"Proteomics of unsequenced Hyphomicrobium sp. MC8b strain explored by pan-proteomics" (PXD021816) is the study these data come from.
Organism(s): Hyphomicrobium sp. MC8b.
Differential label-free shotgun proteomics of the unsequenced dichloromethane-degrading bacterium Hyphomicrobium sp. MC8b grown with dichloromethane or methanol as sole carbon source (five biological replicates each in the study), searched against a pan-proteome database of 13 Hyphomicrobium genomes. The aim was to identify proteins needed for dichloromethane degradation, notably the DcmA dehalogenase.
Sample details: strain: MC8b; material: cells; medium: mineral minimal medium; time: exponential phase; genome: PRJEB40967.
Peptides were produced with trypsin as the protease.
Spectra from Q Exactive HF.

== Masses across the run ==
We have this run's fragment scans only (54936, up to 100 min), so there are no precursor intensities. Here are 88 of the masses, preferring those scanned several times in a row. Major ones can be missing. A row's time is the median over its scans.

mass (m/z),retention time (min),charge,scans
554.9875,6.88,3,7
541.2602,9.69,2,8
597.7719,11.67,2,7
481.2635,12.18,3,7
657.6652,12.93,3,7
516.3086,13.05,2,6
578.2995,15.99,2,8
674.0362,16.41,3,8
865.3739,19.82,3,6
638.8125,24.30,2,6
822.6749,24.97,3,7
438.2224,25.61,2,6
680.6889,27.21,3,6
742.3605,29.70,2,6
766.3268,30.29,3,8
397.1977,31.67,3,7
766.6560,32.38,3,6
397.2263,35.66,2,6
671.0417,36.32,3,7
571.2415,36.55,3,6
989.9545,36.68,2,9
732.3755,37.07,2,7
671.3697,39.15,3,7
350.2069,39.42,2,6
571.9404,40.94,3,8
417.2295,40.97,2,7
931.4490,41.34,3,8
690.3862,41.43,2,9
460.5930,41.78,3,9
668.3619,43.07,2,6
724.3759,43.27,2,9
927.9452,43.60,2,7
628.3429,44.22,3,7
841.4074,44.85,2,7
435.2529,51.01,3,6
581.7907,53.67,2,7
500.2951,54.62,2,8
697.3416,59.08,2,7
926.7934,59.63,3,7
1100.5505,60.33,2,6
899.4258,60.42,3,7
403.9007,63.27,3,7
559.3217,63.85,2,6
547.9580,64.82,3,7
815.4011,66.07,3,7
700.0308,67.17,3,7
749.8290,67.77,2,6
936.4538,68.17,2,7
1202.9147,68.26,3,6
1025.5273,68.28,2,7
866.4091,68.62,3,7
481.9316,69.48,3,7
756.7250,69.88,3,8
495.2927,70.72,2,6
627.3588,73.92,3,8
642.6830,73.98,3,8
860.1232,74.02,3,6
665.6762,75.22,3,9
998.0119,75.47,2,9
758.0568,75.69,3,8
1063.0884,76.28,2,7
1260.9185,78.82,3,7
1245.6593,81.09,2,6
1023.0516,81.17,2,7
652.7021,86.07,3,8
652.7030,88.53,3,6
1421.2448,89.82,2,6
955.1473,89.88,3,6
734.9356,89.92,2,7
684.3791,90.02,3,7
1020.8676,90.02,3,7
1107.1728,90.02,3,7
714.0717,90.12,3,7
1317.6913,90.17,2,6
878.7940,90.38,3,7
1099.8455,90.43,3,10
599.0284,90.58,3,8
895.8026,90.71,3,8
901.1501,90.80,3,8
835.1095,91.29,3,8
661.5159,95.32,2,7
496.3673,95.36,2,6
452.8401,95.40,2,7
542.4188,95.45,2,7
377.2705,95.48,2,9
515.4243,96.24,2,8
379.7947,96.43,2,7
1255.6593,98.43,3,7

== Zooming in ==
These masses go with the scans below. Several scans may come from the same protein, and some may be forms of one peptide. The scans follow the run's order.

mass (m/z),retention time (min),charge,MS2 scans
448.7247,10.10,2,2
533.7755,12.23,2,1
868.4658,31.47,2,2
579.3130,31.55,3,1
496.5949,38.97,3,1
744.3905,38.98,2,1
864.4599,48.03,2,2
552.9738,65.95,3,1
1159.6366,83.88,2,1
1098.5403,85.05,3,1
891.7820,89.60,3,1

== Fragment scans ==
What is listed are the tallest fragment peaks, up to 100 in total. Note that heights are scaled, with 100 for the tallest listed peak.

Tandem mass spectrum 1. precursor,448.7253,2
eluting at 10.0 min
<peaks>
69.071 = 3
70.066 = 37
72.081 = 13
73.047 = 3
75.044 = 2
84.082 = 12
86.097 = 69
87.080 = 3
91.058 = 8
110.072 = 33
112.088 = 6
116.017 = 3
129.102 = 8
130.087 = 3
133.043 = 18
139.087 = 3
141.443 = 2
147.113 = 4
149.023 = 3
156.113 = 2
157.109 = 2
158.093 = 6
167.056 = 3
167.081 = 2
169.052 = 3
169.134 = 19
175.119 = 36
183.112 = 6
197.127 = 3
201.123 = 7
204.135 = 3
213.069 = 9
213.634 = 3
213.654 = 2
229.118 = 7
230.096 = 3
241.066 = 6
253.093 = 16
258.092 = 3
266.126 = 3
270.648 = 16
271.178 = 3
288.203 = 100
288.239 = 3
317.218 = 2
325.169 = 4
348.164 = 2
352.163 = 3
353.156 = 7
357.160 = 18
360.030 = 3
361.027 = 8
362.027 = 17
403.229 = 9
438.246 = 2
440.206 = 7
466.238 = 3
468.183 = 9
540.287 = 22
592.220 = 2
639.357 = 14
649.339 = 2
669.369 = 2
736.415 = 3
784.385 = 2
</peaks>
Labelled peaks:
175.119  y1
288.203  y2
403.229  y3
540.287  y4
270.648  y4^2+
639.357  y5
736.415  y6
258.092  b2
357.160  b3
157.109  y1-18
158.093  y1-17
271.178  y2-17
133.043  a1
230.096  a2
169.134  internal PV-28
197.127  internal PV
201.123  internal DI-28
229.118  internal DI
253.093  internal HD
352.163  internal VHD
70.066  Imm-P
72.081  Imm-V
86.097  Imm-L/I
110.072  Imm-H
112.088  Imm-R-17
First choice: C[+57.0215]PVHDIR [99%]
From: DNA gyrase subunit A (gyrA, A0A1I7N2R8, Hyphomicrobium facile)

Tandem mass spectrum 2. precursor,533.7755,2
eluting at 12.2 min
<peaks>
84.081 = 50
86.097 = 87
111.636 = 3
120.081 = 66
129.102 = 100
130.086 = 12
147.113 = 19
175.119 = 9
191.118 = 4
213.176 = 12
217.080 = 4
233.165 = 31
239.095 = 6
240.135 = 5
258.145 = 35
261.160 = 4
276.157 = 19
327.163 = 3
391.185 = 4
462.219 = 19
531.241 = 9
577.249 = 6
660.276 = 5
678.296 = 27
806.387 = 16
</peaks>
Labelled peaks:
147.113  y1
276.157  y2
391.185  y3
462.219  y4
577.249  y5
678.296  y6
806.387  y7
261.160  b2
129.102  y1-18
130.086  y1-17
258.145  y2-18
660.276  y6-18
233.165  a2
217.080  internal TD
84.081  Imm-K-17
86.097  Imm-L/I
120.081  Imm-F
First choice: IFKTDADEK [99%]
From: DNA gyrase subunit A (gyrA, A0A1I7N2R8, Hyphomicrobium facile)

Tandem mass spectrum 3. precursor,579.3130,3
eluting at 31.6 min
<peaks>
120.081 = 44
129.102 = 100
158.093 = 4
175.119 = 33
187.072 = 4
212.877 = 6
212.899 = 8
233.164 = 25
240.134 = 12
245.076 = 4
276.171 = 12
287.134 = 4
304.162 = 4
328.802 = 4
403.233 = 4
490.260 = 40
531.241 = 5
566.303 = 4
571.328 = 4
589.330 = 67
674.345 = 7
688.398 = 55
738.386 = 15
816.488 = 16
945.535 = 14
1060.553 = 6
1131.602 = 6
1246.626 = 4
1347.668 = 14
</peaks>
Compared with scan 2, the neutral mass is about 669.38 Da heavier. Shifted by that mass: scan 2's y1 to 816.488 (y7 here), y2 to 945.535 (y8 here), y3 to 1060.553 (y9 here), y4 to 1131.602 (y10 here), y5 to 1246.626 (y11 here).
Labelled peaks:
175.119  y1
304.162  y2
403.233  y3
490.260  y4
589.330  y5
688.398  y6
816.488  y7
945.535  y8
1060.553  y9
1131.602  y10
566.303  y10^2+
1246.626  y11
1347.668  y12
674.345  y12^2+
738.386  y13^2+
158.093  y1-17
287.134  y2-17
571.328  y5-18
233.164  a2
187.072  internal DA
245.076  internal DE
276.171  internal FK
120.081  Imm-F
First choice: IFKTDADEKVVSVER [99%]
From: DNA gyrase subunit A (gyrA, A0A1I7N2R8, Hyphomicrobium facile)

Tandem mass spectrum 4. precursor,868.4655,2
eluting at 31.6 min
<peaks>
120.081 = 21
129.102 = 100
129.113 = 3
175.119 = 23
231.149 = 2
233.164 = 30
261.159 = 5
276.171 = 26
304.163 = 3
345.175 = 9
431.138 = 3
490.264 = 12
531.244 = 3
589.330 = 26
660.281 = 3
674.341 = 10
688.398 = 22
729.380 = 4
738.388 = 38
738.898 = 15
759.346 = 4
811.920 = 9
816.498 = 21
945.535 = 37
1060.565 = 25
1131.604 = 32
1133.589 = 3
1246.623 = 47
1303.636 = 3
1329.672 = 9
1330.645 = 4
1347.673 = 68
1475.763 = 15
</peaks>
Same neutral mass as scan 3, at another charge and at about the same time. The peaks in common include scan 3's y7, y8, y9, y10, y11, y12, y12^2+ and y13^2+.
Labelled peaks:
175.119  y1
304.163  y2
490.264  y4
589.330  y5
688.398  y6
816.498  y7
945.535  y8
1060.565  y9
1131.604  y10
1246.623  y11
1347.673  y12
674.341  y12^2+
1475.763  y13
738.388  y13^2+
811.920  y14^2+
261.159  b2
1329.672  y12-18
1330.645  y12-17
729.380  y13-18^2+
233.164  a2
276.171  internal FK
345.175  internal KTD
431.138  internal DADE
120.081  Imm-F
129.113  Imm-R
First choice: IFKTDADEKVVSVER [99%]
From: DNA gyrase subunit A (gyrA, A0A1I7N2R8, Hyphomicrobium facile)

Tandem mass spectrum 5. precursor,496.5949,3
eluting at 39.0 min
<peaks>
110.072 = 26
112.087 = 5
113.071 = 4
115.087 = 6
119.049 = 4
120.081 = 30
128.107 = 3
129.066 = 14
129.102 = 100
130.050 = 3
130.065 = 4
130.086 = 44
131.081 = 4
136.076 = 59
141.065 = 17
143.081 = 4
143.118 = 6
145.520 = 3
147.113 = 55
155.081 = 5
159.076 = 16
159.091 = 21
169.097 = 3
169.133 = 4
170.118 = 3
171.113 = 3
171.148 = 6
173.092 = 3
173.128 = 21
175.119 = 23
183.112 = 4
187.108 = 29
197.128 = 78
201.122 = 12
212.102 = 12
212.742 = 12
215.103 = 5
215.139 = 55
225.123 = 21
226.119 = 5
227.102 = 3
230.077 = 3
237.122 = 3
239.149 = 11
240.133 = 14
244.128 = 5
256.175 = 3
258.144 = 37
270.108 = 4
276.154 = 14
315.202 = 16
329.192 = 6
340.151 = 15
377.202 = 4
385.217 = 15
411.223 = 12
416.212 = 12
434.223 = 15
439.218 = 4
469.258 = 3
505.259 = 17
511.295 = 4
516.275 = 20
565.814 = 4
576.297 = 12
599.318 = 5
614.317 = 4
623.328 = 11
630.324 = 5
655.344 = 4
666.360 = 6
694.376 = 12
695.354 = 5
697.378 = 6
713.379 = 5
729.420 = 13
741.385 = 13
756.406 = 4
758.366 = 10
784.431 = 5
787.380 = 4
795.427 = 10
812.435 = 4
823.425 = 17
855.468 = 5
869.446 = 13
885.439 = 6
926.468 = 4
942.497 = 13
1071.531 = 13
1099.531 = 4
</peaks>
Labelled peaks:
147.113  y1
276.154  y2
377.202  y3
434.223  y4
505.259  y5
576.297  y6
516.275  y10^2+
565.814  y11^2+
623.328  y12^2+
129.102  y1-18
130.086  y1-17
258.144  y2-18
416.212  y4-18
244.128  y5-18^2+
758.366  y8-18
614.317  y12-18^2+
225.123  b2-18
340.151  b3-18
439.218  b4-18
823.425  b7-18
215.139  a2
385.217  internal VRE
112.087  Imm-R-17
First choice: ELDVVREAAAGTEK [99%]
From: Adenylosuccinate synthetase (purA, A0A1I7MZU5, Hyphomicrobium facile)

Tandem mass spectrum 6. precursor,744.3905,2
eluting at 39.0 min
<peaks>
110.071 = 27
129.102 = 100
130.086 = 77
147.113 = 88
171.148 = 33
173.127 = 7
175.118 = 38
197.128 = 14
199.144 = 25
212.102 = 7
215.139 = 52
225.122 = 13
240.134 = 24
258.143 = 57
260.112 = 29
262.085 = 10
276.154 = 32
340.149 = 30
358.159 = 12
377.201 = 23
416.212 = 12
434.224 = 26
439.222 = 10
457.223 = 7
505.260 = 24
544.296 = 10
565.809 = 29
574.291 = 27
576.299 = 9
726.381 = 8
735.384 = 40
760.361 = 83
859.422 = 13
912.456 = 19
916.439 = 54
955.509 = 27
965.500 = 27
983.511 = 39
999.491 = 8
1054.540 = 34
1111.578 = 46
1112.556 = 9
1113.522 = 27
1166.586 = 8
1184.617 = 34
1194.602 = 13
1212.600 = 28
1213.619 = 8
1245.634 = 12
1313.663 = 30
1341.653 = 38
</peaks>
Same neutral mass as scan 5, at another charge and at about the same time. Shared peaks include scan 5's y1, y2, y3, y4, y5, y6 and y11^2+.
Labelled peaks:
147.113  y1
276.154  y2
377.201  y3
434.224  y4
505.260  y5
576.299  y6
565.809  y11^2+
1245.634  y12
358.159  b3
457.223  b4
983.511  b9
1054.540  b10
1111.578  b11
1212.600  b12
1341.653  b13
129.102  y1-18
130.086  y1-17
258.143  y2-18
416.212  y4-18
225.122  b2-18
340.149  b3-18
439.222  b4-18
965.500  b9-18
1194.602  b12-18
215.139  a2
1184.617  a12
1313.663  a13
735.384  parent-18^2+
171.148  internal VV-28
199.144  internal VV
First choice: ELDVVREAAAGTEK [99%]
From: Adenylosuccinate synthetase (purA, A0A1I7MZU5, Hyphomicrobium facile)

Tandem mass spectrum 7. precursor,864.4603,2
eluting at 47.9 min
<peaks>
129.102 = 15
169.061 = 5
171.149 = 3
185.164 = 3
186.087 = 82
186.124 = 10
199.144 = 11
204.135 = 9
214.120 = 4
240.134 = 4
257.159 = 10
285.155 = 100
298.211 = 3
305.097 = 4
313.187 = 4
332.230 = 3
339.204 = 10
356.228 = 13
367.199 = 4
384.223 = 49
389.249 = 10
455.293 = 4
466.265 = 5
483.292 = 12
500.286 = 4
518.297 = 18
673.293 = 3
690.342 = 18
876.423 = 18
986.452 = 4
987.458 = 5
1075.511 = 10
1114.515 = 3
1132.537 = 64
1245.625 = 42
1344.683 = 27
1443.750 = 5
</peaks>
Labelled peaks: -
First choice: not identified

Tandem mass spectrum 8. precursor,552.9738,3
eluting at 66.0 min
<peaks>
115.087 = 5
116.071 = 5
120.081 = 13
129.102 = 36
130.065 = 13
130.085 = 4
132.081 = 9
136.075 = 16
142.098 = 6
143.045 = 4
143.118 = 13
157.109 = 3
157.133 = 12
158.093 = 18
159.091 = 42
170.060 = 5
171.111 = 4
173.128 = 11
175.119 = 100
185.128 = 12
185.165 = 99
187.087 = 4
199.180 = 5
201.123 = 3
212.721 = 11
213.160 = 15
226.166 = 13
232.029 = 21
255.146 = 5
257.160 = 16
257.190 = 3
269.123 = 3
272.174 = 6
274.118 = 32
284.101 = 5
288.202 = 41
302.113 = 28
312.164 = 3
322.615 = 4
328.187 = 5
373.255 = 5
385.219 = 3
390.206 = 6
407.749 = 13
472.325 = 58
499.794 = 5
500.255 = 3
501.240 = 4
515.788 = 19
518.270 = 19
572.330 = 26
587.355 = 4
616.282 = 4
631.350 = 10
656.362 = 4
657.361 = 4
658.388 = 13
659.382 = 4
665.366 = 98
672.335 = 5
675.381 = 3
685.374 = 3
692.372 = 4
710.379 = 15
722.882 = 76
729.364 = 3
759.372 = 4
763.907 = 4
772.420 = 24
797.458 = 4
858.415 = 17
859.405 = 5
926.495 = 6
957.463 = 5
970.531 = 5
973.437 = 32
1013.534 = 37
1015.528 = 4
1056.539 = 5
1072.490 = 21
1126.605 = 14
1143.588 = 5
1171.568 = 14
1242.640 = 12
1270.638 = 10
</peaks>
Labelled peaks:
175.119  y1
373.255  y3
472.325  y4
587.355  y5
658.388  y6
407.749  y7^2+
515.788  y9^2+
572.330  y10^2+
665.366  y11^2+
722.882  y12^2+
772.420  y13^2+
213.160  b2
328.187  b3
692.372  b12^2+
157.109  y1-18
158.093  y1-17
257.160  y2-17
797.458  y7-17
926.495  y8-17
1013.534  y9-17
1126.605  y10-17
656.362  y11-18^2+
763.907  y13-17^2+
185.165  a2
173.128  internal LS-28
201.123  internal LS
274.118  internal DW-28
302.113  internal DW
159.091  Imm-W
First choice: IVDWLSERADVVVR [99%]
From: Adenylosuccinate synthetase (purA, A0A1I7MZU5, Hyphomicrobium facile)

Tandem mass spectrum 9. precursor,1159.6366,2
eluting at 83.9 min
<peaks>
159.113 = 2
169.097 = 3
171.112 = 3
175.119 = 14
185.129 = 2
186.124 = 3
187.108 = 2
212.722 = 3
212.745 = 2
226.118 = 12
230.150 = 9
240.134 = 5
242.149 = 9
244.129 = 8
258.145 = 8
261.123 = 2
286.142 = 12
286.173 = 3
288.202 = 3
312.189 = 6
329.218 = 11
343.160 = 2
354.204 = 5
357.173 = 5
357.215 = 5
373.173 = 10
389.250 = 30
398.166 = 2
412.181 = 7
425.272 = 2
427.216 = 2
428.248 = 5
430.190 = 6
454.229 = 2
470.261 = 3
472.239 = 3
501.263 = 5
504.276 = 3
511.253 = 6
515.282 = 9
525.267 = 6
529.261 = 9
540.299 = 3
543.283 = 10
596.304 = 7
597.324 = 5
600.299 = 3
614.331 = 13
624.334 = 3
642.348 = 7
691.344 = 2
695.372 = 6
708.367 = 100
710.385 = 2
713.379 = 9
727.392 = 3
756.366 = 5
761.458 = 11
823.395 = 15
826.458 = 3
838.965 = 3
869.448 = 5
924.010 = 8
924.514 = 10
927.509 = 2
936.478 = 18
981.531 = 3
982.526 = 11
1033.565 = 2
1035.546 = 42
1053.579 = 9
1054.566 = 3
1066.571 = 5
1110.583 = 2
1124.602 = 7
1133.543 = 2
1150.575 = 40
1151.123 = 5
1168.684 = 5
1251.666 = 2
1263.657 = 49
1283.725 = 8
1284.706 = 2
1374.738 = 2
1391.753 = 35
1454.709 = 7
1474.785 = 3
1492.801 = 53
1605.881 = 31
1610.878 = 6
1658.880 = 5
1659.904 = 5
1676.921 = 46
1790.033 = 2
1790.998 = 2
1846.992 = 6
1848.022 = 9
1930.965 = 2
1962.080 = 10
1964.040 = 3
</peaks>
Labelled peaks:
175.119  y1
288.202  y2
389.250  y3
504.276  y4
708.367  y6
823.395  y7
936.478  y8
1035.546  y9
1150.575  y10
1263.657  y11
1391.753  y12
1492.801  y13
1605.881  y14
1676.921  y15
838.965  y15^2+
924.010  y17^2+
1962.080  y18
981.531  y18^2+
1066.571  y20^2+
187.108  b2
244.129  b3
357.215  b4
472.239  b5
529.261  b6
642.348  b7
713.379  b8
826.458  b9
927.509  b10
1168.684  b12
1283.725  b13
1610.878  b16
691.344  y6-17
1133.543  y10-17
1374.738  y12-17
1474.785  y13-18
1659.904  y15-17
169.097  b2-18
226.118  b3-18
454.229  b5-18
511.253  b6-18
624.334  b7-18
695.372  b8-18
159.113  a2
329.218  a4
501.263  a6
1151.123  parent-17^2+
171.112  internal GI
185.129  internal IA
230.150  internal TK
240.134  internal SGI-18
242.149  internal GIA
258.145  internal SGI
286.142  internal GID
343.160  internal GIDG
357.173  internal DGIA
373.173  internal SGID
924.514  y17^2+ M+1
First choice: VSGIDGIALTKLDVLDGFDTIR [99%]
From: a variant or close relative of Adenylosuccinate synthetase (purA, A0A1I7MZU5, Hyphomicrobium facile)

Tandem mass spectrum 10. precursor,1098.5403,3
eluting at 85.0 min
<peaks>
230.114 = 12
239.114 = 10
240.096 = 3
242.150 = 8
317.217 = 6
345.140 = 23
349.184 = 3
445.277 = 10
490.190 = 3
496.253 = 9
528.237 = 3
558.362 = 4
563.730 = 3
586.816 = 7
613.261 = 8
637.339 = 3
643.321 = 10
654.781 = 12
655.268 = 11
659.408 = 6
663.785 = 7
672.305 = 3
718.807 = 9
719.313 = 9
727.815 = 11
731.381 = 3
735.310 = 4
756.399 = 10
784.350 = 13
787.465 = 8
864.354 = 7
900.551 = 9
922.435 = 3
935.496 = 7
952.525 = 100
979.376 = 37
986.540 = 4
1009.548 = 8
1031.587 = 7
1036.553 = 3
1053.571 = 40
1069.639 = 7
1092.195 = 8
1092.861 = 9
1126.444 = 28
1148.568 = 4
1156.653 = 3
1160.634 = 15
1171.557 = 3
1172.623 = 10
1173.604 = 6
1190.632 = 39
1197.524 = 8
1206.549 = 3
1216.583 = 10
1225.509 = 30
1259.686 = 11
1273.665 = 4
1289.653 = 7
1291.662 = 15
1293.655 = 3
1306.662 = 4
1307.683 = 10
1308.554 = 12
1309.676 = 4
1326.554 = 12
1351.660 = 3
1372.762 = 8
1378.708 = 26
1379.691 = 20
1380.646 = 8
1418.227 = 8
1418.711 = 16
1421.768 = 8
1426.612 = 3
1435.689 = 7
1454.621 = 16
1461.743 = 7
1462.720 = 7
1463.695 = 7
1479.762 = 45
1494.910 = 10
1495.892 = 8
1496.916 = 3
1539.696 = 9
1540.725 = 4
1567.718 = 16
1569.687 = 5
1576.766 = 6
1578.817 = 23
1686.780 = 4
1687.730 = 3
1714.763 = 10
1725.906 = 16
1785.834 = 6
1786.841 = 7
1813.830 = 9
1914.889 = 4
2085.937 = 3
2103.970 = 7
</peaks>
Labelled peaks:
349.184  y3
496.253  y4
643.321  y5
756.399  y6
952.525  y8
1053.571  y9
1190.632  y10
1291.662  y11
1378.708  y12
1479.762  y13
1578.817  y14
1725.906  y15
735.310  b7
864.354  b8
979.376  b9
490.190  b9^2+
1126.444  b10
563.730  b10^2+
1225.509  b11
613.261  b11^2+
1326.554  b12
663.785  b12^2+
1454.621  b13
727.815  b13^2+
1567.718  b14
784.350  b14^2+
1714.763  b15
1813.830  b16
1914.889  b17
935.496  y8-17
1036.553  y9-17
1172.623  y10-18
1173.604  y10-17
586.816  y10-18^2+
1273.665  y11-18
637.339  y11-18^2+
1461.743  y13-18
1462.720  y13-17
731.381  y13-18^2+
1308.554  b12-18
654.781  b12-18^2+
655.268  b12-17^2+
718.807  b13-18^2+
719.313  b13-17^2+
2085.937  b19-17
1463.695  b26-18^2+
1197.524  a11
1686.780  a15
1092.195  parent-18^3+
230.114  internal TQ
239.114  internal TH
242.150  internal QL
First choice: SGMSTRDEDFVTQLFVTSTHTPVLFFSSR as its M+1 isotope [99%]
From: DNA gyrase subunit A (gyrA, A0A1I7N2R8, Hyphomicrobium facile)

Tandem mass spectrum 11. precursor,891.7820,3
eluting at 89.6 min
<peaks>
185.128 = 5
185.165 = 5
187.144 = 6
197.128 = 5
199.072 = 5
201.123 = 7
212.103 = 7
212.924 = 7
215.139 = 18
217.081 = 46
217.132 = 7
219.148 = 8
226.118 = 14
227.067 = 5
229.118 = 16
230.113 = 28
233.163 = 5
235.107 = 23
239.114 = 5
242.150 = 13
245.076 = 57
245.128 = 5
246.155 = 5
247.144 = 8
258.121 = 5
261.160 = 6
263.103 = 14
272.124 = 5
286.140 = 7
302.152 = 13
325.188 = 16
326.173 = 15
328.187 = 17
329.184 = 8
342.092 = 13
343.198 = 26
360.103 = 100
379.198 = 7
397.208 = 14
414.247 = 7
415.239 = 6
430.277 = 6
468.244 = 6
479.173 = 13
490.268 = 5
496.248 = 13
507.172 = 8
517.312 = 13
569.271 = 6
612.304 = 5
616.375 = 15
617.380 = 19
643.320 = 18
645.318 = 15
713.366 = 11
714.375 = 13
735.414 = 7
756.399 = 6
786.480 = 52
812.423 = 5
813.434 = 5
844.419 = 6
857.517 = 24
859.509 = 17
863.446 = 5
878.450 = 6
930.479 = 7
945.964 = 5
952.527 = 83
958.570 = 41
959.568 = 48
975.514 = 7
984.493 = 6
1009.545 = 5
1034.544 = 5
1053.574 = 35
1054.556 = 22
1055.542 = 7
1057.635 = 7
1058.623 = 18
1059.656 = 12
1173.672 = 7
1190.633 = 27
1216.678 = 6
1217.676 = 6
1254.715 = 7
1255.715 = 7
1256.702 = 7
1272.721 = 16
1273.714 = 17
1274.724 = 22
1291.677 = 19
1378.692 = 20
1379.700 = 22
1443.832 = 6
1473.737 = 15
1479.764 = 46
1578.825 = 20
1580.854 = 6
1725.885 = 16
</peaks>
Labelled peaks:
496.248  y4
643.320  y5
756.399  y6
952.527  y8
1053.574  y9
1190.633  y10
1291.677  y11
1378.692  y12
1479.764  y13
1578.825  y14
1725.885  y15
863.446  y15^2+
1034.544  y18^2+
245.076  b2
360.103  b3
507.172  b4
245.128  y2-17
468.244  y8-17^2+
975.514  y17-17^2+
227.067  b2-18
342.092  b3-18
217.081  a2
479.173  a4
325.188  internal TQL-18
329.184  internal VTQ
343.198  internal TQL
490.268  internal TQLF
1379.700  y12 M+1
First choice: DEDFVTQLFVTSTHTPVLFFSSR [99%]
From: DNA gyrase subunit A (gyrA, A0A1I7N2R8, Hyphomicrobium facile)
Probable second peptide in the scan: VGDWALAVGNPFGLGGTVTAGIVSALAR, charge 3, m/z 890.49; its peaks: y2 246.155, b3 272.124, y4 430.277, y5 517.312, y6 616.375, b7 713.366, y8 786.480, b8 812.423, y9 857.517, y10 958.570, y11 1057.635, y14 1272.721

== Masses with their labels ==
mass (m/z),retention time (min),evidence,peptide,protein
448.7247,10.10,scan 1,C[+57.0215]PVHDIR,gyrA
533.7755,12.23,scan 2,IFKTDADEK,gyrA
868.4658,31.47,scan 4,IFKTDADEKVVSVER,gyrA
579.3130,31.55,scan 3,IFKTDADEKVVSVER,gyrA
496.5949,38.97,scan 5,ELDVVREAAAGTEK,purA
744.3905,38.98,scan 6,ELDVVREAAAGTEK,purA
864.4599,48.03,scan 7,unassigned,-
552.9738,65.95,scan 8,IVDWLSERADVVVR,purA
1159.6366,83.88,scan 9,VSGIDGIALTKLDVLDGFDTIR,a variant or close relative of purA
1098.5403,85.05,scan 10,SGMSTRDEDFVTQLFVTSTHTPVLFFSSR as its M+1 isotope,gyrA
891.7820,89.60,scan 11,DEDFVTQLFVTSTHTPVLFFSSR,gyrA

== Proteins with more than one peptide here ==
- Scans 1, 2, 3, 4, 10 and 11: 5 peptides of DNA gyrase subunit A (gyrA, A0A1I7N2R8, Hyphomicrobium facile). These scans cover residues 569-597, 869-875 and 886-900 of its 914 residues.
- Scans 5, 6, 8 and 9: 3 peptides of Adenylosuccinate synthetase (purA, A0A1I7MZU5, Hyphomicrobium facile) or of its close relatives.